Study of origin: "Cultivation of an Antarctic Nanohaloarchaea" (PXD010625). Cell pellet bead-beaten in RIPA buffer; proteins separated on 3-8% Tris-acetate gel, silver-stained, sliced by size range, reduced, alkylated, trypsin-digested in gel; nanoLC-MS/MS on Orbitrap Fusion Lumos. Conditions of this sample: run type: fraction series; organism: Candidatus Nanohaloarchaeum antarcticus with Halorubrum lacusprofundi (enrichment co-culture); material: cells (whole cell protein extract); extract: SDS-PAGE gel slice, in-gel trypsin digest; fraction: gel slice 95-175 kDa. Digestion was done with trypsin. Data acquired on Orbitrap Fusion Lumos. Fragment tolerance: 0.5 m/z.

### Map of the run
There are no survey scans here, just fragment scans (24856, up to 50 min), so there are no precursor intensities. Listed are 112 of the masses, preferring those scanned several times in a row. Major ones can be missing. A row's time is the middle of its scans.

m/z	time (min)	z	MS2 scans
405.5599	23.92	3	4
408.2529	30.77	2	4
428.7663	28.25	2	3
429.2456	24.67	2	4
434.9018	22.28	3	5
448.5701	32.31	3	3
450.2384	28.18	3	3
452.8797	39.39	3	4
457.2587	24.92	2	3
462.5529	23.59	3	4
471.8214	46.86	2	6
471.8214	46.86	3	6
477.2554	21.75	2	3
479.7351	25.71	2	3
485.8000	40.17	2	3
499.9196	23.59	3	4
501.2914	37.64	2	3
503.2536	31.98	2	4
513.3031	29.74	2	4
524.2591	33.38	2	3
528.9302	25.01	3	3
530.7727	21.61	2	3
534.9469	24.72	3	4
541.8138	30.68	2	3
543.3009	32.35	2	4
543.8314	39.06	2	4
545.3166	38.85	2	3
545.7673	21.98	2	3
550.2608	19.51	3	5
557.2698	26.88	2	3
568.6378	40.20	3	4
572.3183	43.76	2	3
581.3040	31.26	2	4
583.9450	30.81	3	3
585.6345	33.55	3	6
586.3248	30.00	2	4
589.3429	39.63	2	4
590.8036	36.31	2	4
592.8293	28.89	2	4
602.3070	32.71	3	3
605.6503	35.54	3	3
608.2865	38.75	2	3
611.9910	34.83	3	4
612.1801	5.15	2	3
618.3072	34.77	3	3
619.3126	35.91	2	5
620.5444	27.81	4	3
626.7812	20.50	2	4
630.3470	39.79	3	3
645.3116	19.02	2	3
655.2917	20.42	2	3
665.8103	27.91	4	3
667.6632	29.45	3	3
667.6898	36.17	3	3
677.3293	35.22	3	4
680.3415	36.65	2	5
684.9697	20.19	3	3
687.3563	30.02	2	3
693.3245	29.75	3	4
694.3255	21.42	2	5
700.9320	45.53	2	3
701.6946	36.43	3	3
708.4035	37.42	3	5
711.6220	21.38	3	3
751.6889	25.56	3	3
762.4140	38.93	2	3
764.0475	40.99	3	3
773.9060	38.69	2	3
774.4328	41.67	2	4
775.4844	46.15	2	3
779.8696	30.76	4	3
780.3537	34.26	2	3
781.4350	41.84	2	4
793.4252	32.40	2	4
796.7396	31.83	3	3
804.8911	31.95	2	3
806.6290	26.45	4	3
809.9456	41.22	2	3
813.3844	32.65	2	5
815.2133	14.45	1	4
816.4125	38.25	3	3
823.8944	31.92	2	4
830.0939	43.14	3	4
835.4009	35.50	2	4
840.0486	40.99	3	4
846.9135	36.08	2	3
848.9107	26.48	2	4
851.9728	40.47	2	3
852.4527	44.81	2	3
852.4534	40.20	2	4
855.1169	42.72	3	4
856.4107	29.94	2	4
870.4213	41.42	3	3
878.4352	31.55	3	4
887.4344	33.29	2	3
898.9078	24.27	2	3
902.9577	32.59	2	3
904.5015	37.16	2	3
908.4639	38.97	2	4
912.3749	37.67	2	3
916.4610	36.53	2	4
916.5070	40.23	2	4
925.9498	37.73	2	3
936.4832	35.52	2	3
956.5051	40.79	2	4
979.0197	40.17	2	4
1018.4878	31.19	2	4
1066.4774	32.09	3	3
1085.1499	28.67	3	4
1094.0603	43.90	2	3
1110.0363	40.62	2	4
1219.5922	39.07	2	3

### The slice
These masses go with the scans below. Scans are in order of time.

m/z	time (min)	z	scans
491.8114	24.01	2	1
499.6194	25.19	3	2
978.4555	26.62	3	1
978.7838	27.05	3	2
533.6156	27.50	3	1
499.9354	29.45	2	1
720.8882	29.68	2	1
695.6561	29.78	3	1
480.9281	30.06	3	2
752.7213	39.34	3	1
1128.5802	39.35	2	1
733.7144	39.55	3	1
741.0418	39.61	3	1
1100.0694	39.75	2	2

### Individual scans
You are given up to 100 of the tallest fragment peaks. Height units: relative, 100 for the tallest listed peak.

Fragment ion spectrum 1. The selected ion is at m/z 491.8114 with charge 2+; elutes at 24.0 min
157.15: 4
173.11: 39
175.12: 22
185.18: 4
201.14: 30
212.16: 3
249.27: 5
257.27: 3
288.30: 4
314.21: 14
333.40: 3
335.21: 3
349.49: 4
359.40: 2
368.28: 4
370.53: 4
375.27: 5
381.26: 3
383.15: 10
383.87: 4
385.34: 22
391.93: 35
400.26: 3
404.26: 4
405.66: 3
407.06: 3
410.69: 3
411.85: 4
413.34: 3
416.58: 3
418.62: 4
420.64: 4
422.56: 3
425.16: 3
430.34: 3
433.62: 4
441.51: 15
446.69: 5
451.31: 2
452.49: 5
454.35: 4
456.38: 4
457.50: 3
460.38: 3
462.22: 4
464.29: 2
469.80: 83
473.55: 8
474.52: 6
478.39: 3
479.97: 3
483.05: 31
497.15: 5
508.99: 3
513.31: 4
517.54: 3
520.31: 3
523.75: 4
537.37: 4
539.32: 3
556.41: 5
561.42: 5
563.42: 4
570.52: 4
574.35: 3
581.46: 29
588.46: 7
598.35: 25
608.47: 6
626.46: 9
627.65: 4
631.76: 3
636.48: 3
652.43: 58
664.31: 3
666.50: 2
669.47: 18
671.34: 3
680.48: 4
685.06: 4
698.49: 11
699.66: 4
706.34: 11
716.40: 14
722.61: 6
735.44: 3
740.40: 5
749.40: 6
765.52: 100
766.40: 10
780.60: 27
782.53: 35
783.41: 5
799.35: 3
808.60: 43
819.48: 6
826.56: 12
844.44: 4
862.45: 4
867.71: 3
Assigned peaks: 765.52: y7-NH3; 652.43: y6-NH3; 808.60: b8; 173.11: a2; 782.53: y7; 391.93: y7++; 483.05: p-H2O++; 201.14: b2; 581.46: b6-NH3 or y5-NH3; 598.35: y5 or b6; 175.12: y1; 385.34: y3 or b4; 669.47: y6; 441.51: y8++; 314.21: b3; 766.40: y7-NH3 iso1; 783.41: y7 iso1; 157.15: y1-H2O; 288.30: y2
Candidates: {"TVLAGRPIR": "99%"}

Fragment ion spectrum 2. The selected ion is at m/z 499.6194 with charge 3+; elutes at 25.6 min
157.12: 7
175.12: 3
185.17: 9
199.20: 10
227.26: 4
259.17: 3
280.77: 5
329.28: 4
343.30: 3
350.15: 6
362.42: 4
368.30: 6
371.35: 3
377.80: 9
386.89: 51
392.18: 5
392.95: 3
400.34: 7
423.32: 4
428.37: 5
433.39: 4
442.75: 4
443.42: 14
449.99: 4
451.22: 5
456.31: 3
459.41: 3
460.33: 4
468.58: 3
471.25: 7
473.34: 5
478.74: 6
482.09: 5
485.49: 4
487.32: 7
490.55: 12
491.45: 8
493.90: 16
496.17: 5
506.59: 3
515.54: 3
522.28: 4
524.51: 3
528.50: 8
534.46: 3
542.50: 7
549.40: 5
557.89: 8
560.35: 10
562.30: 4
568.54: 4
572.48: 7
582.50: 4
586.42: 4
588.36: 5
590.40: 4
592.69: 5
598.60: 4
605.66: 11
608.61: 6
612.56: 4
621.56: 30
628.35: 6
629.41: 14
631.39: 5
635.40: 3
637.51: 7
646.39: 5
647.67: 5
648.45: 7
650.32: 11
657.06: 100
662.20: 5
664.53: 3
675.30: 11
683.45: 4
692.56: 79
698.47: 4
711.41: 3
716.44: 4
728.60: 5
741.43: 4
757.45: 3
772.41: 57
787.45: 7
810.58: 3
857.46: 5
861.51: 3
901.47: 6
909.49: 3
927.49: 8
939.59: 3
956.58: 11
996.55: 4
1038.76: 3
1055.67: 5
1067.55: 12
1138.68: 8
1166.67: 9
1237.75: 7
Assigned peaks: 657.06: y13++; 692.56: y14++; 621.56: y12++; 493.90: p-H2O+++; 956.58: y9; 1166.67: y11-H2O; 185.17: b2; 528.50: y10++; 572.48: y6; 857.46: y8; 1055.67: y10; 728.60: y7
Candidates: {"IAAGEVVERPASAVK": "99%"}

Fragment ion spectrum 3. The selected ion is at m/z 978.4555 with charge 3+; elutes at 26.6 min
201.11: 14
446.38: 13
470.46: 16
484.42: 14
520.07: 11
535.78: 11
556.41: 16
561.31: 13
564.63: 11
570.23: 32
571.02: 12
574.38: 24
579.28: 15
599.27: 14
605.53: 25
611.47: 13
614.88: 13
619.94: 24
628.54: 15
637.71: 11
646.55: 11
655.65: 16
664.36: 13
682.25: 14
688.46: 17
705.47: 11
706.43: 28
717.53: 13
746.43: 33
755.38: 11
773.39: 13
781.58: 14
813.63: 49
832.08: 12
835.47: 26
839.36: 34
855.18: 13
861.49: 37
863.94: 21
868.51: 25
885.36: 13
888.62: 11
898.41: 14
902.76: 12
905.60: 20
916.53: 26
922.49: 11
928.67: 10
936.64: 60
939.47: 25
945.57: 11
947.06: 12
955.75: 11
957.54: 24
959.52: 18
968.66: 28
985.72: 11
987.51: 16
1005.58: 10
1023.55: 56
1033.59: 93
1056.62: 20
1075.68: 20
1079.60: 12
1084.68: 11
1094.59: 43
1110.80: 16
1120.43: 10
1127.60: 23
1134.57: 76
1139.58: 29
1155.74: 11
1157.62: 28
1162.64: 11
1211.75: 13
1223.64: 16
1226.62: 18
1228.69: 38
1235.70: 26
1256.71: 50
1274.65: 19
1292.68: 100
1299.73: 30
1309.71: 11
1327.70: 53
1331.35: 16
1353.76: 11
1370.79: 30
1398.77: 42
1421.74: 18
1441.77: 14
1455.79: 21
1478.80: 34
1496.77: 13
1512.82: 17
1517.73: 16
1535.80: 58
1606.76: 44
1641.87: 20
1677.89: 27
Assigned peaks: 1292.68: y13; 1033.59: y10; 1134.57: y11; 1535.80: y16; 1327.70: b14; 1256.71: b13; 1606.76: y17; 1094.59: b24++; 1398.77: b15; 1228.69: a13; 861.49: y8; 1478.80: y15; 839.36: y18++; 746.43: y7; 1299.73: a14; 1139.58: b12-H2O; 1157.62: b12; 1677.89: y18; 916.53: b9; 1235.70: y12; 574.38: y5; 1455.79: b16; 1641.87: b18; 1421.74: y14; 959.52: y9-NH3; 688.46: b6; 1512.82: b17; 556.41: y5-H2O; 201.11: b2; 664.36: b14++; 446.38: y4; 1309.71: b14-H2O; 945.57: a10
Candidates: {"AEAPYRGGNGPSVAAGGEGTTGDDGDQSVLK": "99%"}

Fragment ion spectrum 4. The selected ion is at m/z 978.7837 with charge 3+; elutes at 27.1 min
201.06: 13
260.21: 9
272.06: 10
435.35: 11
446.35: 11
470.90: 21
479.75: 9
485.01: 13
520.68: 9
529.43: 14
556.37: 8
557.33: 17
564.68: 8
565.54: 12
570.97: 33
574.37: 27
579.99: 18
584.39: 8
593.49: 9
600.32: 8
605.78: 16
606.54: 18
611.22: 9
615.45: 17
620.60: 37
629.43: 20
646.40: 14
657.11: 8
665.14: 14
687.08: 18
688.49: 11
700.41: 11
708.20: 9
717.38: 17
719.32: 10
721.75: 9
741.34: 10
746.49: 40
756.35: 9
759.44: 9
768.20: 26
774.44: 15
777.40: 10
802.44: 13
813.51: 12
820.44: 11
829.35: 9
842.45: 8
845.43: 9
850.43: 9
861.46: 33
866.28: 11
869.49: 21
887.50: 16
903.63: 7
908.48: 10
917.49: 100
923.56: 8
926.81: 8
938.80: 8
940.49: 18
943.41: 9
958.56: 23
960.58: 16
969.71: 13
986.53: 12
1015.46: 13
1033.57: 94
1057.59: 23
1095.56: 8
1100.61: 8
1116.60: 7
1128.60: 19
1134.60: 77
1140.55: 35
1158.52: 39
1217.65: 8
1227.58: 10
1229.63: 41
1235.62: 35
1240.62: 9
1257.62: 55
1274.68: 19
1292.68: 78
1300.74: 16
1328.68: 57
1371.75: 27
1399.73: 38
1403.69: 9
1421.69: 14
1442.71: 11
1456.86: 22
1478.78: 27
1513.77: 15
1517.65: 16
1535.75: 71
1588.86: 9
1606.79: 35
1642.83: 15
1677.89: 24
Relative to scan 3, the neutral mass is about 0.98 Da heavier. Recurring here: scan 3's y11, y12, y13, y14, y15, y16, y17 and y18.
Assigned peaks: 917.49: b9; 1033.57: y10; 1292.68: y13; 1134.60: y11; 1535.75: y16; 1328.68: b14; 1257.62: b13; 1229.63: a13; 746.49: y7; 1158.52: b12; 1399.73: b15; 1606.79: y17; 1235.62: y12; 1140.55: b12-H2O; 861.46: y8; 1478.78: y15; 574.37: y5; 1677.89: y18; 958.56: y9-H2O; 1456.86: b16; 629.43: b13++; 1274.68: y13-H2O or y27-H2O++; 579.99: b12++; 1300.74: a14; 1513.77: b17; 774.44: a8; 1642.83: b18; 665.14: b14++; 1421.69: y14; 201.06: b2; 802.44: b8; 446.35: y4; 688.49: b6; 700.41: b15++; 272.06: b3; 260.21: y2; 1240.62: b13-NH3; 759.44: y16-H2O++; 1403.69: y14-H2O; 850.43: b19++; 556.37: y5-H2O; 1217.65: y12-H2O; 923.56: y20-H2O++; 1116.60: y11-H2O
Candidates: {"AEAPYRGGN[Deamidated]GPSVAAGGEGTTGDDGDQSVLK": "98%"}

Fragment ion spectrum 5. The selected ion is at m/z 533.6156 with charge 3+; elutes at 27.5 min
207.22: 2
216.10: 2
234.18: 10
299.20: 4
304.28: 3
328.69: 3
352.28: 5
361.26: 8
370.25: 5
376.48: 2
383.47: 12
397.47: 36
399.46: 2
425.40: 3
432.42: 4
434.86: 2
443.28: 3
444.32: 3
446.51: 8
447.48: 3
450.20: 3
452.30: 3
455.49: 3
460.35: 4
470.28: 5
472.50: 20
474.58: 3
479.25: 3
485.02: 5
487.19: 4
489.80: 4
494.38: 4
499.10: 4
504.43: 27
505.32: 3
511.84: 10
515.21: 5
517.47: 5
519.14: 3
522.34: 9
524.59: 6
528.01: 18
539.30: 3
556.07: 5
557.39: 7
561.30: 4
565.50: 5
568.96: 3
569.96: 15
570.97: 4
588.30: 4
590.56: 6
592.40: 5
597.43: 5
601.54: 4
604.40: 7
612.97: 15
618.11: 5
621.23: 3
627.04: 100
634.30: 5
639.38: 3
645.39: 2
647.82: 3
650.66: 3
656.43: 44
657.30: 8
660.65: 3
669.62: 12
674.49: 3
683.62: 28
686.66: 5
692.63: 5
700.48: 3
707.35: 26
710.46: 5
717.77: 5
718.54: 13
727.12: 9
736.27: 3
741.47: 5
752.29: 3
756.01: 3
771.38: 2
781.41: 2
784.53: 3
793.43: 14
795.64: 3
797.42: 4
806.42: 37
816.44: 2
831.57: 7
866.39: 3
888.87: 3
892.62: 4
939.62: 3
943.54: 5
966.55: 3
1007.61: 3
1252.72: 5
Assigned peaks: 627.04: b11++; 656.43: b6; 806.42: y7; 397.47: b7++; 683.62: b12++; 504.43: b9++; 707.35: y6; 472.50: y8++; 528.01: p-H2O+++; 569.96: b10++; 793.43: b7; 234.18: y2; 727.12: b13++; 657.30: b6 iso1; 557.39: b5; 470.28: b4; 943.54: y8; 592.40: y5; 1252.72: b11; 892.62: b8; 639.38: b6-NH3; 443.28: y4-H2O; 539.30: b5-H2O; 1007.61: b9
Candidates: {"ARLESVHVDMNISK": "99%"}

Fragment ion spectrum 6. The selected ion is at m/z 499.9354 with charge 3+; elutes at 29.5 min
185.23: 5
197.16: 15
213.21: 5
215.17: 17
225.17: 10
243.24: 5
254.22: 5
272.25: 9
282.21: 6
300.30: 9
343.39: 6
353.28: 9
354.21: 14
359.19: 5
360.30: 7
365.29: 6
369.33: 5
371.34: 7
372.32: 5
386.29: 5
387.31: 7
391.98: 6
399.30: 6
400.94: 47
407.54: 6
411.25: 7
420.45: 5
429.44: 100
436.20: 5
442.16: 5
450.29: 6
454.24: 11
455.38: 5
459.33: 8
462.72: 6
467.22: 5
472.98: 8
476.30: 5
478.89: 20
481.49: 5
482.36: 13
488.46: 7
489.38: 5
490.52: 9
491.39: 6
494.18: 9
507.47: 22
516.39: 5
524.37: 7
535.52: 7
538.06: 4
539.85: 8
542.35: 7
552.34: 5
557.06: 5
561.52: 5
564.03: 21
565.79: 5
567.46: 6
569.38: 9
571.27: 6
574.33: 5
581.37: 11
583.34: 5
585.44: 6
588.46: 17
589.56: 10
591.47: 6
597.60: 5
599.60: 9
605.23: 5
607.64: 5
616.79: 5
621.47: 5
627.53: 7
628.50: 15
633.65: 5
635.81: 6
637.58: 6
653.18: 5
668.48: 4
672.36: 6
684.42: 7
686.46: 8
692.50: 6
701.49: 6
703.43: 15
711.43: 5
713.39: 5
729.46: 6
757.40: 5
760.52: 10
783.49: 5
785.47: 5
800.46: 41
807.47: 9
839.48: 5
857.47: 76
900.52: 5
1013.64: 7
Assigned peaks: 429.44: y7++; 857.47: y7; 507.47: y9++; 564.03: y10++; 478.89: y8++; 588.46: y5; 215.17: a2; 628.50: y11++; 354.21: b3-H2O; 760.52: y6; 225.17: b2-H2O; 494.18: p-H2O+++; 459.33: y4; 1013.64: y9; 360.30: y3; 542.35: b5; 243.24: b2
Candidates: {"EIEIGVPD[Carbamidomethyl]EVGRK": "35%", "EIE[Carbamidomethyl]IGVPDEVGRK": "25%"}

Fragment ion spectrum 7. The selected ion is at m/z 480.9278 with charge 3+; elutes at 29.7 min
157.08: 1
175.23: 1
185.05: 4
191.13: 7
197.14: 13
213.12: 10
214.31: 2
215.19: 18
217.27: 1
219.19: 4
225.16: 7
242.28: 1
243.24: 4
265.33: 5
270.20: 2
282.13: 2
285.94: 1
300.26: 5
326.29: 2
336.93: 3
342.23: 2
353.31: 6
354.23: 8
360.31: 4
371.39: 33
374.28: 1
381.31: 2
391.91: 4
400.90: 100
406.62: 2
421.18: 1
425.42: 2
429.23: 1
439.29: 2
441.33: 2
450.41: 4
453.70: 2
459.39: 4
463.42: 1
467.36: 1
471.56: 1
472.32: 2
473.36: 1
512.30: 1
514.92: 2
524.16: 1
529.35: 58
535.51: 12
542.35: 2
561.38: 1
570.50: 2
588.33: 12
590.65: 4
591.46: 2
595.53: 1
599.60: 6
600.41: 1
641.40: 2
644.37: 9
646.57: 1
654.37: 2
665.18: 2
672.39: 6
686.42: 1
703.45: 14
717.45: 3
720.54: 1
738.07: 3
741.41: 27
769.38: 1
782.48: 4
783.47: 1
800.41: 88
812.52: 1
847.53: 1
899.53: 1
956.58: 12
Assigned peaks: 400.90: y7++; 800.41: y7; 215.19: a2; 703.45: y6; 535.51: y10++; 956.58: y9; 588.33: y5; 354.23: b3-H2O; 225.16: b2-H2O; 782.48: y7-H2O; 459.39: y4; 360.31: y3; 243.24: b2; 450.41: y8++; 391.91: y7-H2O++; 783.47: y7-H2O iso1
Candidates: {"EIEIGVPDEVGRK": "99%"}

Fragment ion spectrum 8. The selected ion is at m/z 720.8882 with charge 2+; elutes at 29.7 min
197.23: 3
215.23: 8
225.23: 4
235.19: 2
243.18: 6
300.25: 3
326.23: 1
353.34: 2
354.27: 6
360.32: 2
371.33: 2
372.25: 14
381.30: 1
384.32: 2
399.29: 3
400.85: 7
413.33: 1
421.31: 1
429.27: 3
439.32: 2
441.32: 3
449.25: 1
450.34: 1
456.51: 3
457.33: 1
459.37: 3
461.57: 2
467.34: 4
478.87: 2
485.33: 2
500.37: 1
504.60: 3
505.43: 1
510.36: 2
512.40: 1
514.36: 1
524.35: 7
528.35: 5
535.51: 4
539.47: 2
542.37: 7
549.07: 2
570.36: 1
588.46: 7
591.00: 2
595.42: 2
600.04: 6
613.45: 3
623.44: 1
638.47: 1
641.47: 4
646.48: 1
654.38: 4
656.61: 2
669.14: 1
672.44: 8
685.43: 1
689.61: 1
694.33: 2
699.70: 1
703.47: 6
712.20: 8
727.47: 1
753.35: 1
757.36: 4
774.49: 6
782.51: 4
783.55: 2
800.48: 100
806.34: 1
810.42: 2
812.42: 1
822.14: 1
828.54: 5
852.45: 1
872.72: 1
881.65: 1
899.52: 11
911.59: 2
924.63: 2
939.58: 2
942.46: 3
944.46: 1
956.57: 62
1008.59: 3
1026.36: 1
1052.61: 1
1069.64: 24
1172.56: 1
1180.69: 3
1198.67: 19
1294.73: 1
The same neutral mass as scan 7, at another charge and at about the same time. The peaks in common include scan 7's b2, y4, y5, y6, y7, y7++, y9 and y10++.
Assigned peaks: 800.48: y7; 956.57: y9; 1069.64: y10; 1198.67: y11; 372.25: b3; 899.52: y8; 712.20: p-H2O++; 215.23: a2; 524.35: b5-H2O; 588.46: y5; 542.37: b5; 400.85: y7++; 600.04: y11++; 703.47: y6; 354.27: b3-H2O; 243.18: b2; 535.51: y10++; 782.51: y7-H2O; 225.23: b2-H2O; 467.34: b4-H2O; 641.47: b6; 613.45: a6; 459.37: y4; 1180.69: y11-H2O; 939.58: y9-NH3; 656.61: y12++
Candidates: {"EIEIGVPDEVGRK": "99%"}

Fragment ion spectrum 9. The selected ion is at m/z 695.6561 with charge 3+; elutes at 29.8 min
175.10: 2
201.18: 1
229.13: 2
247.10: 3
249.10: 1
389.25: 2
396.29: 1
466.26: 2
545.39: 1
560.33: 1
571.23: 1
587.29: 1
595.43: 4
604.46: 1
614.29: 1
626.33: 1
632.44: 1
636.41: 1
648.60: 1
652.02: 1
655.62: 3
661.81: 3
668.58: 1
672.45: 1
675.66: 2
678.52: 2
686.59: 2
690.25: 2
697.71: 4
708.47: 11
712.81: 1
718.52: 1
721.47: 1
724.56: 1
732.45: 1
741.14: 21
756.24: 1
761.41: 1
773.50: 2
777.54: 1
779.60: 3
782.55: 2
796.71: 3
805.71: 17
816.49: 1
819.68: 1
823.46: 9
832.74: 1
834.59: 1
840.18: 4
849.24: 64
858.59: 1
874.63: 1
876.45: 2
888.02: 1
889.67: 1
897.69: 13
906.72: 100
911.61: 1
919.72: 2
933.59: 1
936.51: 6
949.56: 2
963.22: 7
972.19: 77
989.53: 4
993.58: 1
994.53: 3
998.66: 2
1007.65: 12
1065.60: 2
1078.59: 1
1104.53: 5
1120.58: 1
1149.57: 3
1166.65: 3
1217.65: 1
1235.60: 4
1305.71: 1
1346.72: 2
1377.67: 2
Assigned peaks: 906.72: y15++; 972.19: y16++; 849.24: y14++; 741.14: y12++; 805.71: y13++; 897.69: y15-H2O++; 1007.65: y17++; 708.47: y5; 823.46: y6; 963.22: y16-H2O++; 936.51: y7; 840.18: y14-H2O++; 595.43: y4; 697.71: y11++; 661.81: y10++; 1149.57: b11; 1166.65: y9; 466.26: y3; 175.10: y1; 998.66: y17-H2O++
Candidates: {"AAMDSESARTEIDLEQYR": "99%"}

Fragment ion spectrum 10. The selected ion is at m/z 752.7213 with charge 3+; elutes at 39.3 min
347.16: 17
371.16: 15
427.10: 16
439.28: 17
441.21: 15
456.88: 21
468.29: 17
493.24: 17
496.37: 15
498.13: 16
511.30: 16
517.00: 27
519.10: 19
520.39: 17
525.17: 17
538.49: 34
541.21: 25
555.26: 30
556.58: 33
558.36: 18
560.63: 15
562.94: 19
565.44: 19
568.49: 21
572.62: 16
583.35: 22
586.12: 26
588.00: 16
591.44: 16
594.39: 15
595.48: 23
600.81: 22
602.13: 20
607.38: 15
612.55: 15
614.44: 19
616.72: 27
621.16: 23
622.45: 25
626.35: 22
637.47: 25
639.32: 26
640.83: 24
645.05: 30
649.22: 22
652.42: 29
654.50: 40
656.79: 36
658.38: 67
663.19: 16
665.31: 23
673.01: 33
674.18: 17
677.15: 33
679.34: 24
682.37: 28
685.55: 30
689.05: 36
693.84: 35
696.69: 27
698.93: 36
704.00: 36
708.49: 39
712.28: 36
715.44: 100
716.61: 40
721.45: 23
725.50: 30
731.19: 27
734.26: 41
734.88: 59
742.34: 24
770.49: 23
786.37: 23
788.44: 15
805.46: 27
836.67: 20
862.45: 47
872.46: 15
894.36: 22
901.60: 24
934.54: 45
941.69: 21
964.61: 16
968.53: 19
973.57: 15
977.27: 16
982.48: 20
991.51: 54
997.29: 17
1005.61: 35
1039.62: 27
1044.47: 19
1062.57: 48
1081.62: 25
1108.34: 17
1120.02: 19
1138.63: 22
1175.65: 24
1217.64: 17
Assigned peaks: 715.44: y6; 991.51: y8; 1062.57: y9; 862.45: y7; 716.61: y6 iso1; 689.05: b14-H2O++; 1081.62: b11; 1175.65: y10; 786.37: y14++; 982.48: b10; 439.28: b5-H2O; 347.16: y3
Candidates: {"SVGNVVEPEAVLAEFPVD[Carbamidomethyl]ATR": "55%", "SVGNVVEPEAVLAE[Carbamidomethyl]FPVDATR": "15%"}

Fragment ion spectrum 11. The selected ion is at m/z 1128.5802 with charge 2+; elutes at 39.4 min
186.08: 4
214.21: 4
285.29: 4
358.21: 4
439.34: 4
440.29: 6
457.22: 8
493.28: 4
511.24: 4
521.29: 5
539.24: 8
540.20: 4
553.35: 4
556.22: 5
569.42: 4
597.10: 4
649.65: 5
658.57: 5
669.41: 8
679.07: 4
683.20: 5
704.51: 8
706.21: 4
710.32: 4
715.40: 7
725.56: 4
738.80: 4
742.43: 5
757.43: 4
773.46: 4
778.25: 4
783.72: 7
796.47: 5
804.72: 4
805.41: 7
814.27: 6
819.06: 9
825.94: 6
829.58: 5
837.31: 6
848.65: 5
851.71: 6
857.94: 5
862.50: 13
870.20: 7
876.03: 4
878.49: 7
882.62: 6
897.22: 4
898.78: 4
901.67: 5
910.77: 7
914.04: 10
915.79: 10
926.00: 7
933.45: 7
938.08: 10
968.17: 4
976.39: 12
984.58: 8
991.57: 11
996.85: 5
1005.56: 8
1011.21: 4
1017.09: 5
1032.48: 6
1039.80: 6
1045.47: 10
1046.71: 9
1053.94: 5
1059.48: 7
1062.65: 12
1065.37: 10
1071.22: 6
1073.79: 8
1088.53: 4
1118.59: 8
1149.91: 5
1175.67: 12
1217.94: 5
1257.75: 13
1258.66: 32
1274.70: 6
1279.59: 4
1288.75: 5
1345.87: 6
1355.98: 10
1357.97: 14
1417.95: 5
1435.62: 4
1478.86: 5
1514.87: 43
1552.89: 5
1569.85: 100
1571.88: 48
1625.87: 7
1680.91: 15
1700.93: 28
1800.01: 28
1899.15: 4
Assigned peaks: 1571.88: y14; 1800.01: y16; 1700.93: y15; 862.50: y7; 1257.75: y11-NH3; 1062.65: y9; 1175.67: y10; 991.57: y8; 1045.47: y9-NH3; 539.24: b6-NH3; 457.22: b5; 715.40: y6; 440.29: b5-NH3; 1345.87: y12; 1274.70: y11; 1899.15: y17; 358.21: b4; 439.34: b5-H2O
Candidates: {"SVGNVVEPEAVLAEFPVD[Carbamidomethyl]ATR": "35%", "SVGNVVE[Carbamidomethyl]PEAVLAEFPVDATR": "30%"}

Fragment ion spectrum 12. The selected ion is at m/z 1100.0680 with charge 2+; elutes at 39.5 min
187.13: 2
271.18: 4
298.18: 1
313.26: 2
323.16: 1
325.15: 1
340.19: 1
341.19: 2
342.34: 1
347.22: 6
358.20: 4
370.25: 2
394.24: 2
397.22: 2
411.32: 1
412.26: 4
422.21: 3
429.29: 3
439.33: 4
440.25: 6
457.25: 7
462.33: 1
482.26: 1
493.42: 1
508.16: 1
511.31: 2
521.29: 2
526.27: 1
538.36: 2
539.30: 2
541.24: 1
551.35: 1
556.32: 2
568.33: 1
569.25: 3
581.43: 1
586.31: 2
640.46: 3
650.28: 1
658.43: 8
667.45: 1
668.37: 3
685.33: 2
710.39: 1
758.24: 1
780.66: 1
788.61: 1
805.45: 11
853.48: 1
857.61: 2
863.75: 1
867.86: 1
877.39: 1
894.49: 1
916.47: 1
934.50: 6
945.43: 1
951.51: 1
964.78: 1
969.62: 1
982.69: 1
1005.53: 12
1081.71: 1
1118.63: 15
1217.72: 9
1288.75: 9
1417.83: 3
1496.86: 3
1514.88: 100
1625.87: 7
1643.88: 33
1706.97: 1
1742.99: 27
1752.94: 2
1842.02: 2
Assigned peaks: 1514.88: y14; 1643.88: y15; 1742.99: y16; 1118.63: y10; 1005.53: y9; 805.45: y7; 1288.75: y12; 1217.72: y11; 658.43: y6; 1625.87: y15-H2O; 457.25: b5; 934.50: y8; 347.22: y3; 440.25: b5-NH3; 439.33: b5-H2O; 358.20: b4; 429.29: a5; 1496.86: y14-H2O; 668.37: b7-NH3; 1417.83: y13; 640.46: y6-H2O; 1842.02: y17; 539.30: b6-NH3; 556.32: b6; 685.33: b7
Candidates: {"SVGNVVEPEAVLAEFPVDATR": "99%"}

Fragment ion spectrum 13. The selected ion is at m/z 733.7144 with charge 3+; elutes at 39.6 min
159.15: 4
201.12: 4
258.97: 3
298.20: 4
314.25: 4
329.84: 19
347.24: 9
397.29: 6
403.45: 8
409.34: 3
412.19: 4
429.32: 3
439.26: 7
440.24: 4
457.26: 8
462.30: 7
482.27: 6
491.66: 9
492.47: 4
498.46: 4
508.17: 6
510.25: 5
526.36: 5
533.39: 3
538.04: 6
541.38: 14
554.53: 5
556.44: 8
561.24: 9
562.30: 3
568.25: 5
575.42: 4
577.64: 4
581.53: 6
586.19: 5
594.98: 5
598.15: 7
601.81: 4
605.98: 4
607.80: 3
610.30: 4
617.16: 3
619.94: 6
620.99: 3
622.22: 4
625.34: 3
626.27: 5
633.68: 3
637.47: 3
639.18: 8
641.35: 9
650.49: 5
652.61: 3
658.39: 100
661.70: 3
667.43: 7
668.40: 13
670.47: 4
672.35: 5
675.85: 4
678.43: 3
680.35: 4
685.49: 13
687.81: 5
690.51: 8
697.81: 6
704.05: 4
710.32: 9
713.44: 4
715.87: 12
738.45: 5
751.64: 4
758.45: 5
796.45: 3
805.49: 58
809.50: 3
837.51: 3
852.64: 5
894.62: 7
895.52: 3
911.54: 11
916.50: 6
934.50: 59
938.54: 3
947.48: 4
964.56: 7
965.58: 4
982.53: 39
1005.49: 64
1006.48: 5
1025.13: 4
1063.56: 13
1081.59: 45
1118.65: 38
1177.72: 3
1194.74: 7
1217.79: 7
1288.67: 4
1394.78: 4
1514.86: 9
The same neutral mass as scan 12, in a different charge state and at about the same time. The peaks in common include that scan's y6, y7, y8, y9, y10, y11, y12 and y14.
Assigned peaks: 658.39: y6; 1005.49: y9; 934.50: y8; 805.49: y7; 1081.59: b11; 982.53: b10; 1118.65: y10; 329.84: y6++; 541.38: b11++; 685.49: b7; 1063.56: b11-H2O; 668.40: b7-NH3; 911.54: b9; 641.35: y6-NH3; 347.24: y3; 1514.86: y14; 561.24: y5; 491.66: b10++; 556.44: b6; 403.45: y7++; 457.26: b5; 964.56: b10-H2O; 1194.74: b12; 439.26: b5-H2O; 667.43: b7-H2O; 1217.79: y11; 462.30: y4; 916.50: y8-H2O; 1006.48: y9 iso1; 1288.67: y12; 159.15: a2; 1394.78: b14; 965.58: b10-H2O iso1; 562.30: y5 iso1
Candidates: {"SVGNVVEPEAVLAEFPVDATR": "99%"}

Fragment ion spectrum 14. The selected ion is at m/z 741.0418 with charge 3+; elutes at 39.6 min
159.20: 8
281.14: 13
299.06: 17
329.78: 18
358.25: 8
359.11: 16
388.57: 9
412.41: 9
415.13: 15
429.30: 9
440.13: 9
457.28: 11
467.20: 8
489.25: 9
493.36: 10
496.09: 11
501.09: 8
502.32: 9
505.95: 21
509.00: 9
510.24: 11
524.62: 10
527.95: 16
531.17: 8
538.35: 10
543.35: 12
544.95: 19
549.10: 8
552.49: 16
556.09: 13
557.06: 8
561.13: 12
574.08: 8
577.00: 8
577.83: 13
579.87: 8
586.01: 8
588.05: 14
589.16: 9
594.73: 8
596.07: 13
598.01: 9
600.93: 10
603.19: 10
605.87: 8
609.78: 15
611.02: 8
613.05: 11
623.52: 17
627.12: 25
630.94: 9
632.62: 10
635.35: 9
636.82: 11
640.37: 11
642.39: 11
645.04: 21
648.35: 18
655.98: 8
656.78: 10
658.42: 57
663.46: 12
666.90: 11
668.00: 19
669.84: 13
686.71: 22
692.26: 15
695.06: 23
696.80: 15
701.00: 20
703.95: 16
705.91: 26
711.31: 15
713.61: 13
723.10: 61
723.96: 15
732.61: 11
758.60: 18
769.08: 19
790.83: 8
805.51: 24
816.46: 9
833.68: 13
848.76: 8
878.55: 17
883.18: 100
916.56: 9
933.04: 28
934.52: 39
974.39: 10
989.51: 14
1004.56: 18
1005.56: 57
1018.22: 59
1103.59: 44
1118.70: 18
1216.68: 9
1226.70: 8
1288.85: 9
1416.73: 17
Relative to scan 12, the neutral mass is about 21.98 Da heavier. The peaks in common include that scan's b4, b5, y6, y7, y8, y9, y10 and y12.
Assigned peaks: 883.18: y16++; 1018.22: y19++; 1005.56: y9; 658.42: y6; 1103.59: b11; 934.52: y8; 805.51: y7; 645.04: y12++; 769.08: y14++; 1118.70: y10; 329.78: y6++; 1004.56: b10; 1416.73: b14; 552.49: b11++; 989.51: y18++; 833.68: y15++; 543.35: y5-H2O or b11-H2O++; 640.37: y6-H2O; 457.28: b5; 538.35: b6-H2O; 429.30: a5; 1216.68: b12; 1288.85: y12; 916.56: y8-H2O or b9-NH3; 159.20: a2; 358.25: b4
Candidates: {"SVGNVVEPEAVLAEFPVDATR with a sodium ion in place of a proton (+21.982 Da) (unlocalised)": "90%"}

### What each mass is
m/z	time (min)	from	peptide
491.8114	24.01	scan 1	TVLAGRPIR
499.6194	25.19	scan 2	IAAGEVVERPASAVK
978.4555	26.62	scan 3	AEAPYRGGNGPSVAAGGEGTTGDDGDQSVLK
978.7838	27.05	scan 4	AEAPYRGGN[Deamidated]GPSVAAGGEGTTGDDGDQSVLK
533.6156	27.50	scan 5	ARLESVHVDMNISK
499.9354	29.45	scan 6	EIEIGVPD[Carbamidomethyl]EVGRK (only a guess)
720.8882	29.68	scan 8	EIEIGVPDEVGRK
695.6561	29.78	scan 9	AAMDSESARTEIDLEQYR
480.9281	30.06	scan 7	EIEIGVPDEVGRK
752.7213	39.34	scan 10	SVGNVVEPEAVLAEFPVD[Carbamidomethyl]ATR (uncertain)
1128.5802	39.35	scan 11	SVGNVVEPEAVLAEFPVD[Carbamidomethyl]ATR (only a guess)
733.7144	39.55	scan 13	SVGNVVEPEAVLAEFPVDATR
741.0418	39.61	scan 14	SVGNVVEPEAVLAEFPVDATR with a sodium ion in place of a proton (+21.982 Da) (unlocalised)
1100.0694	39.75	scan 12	SVGNVVEPEAVLAEFPVDATR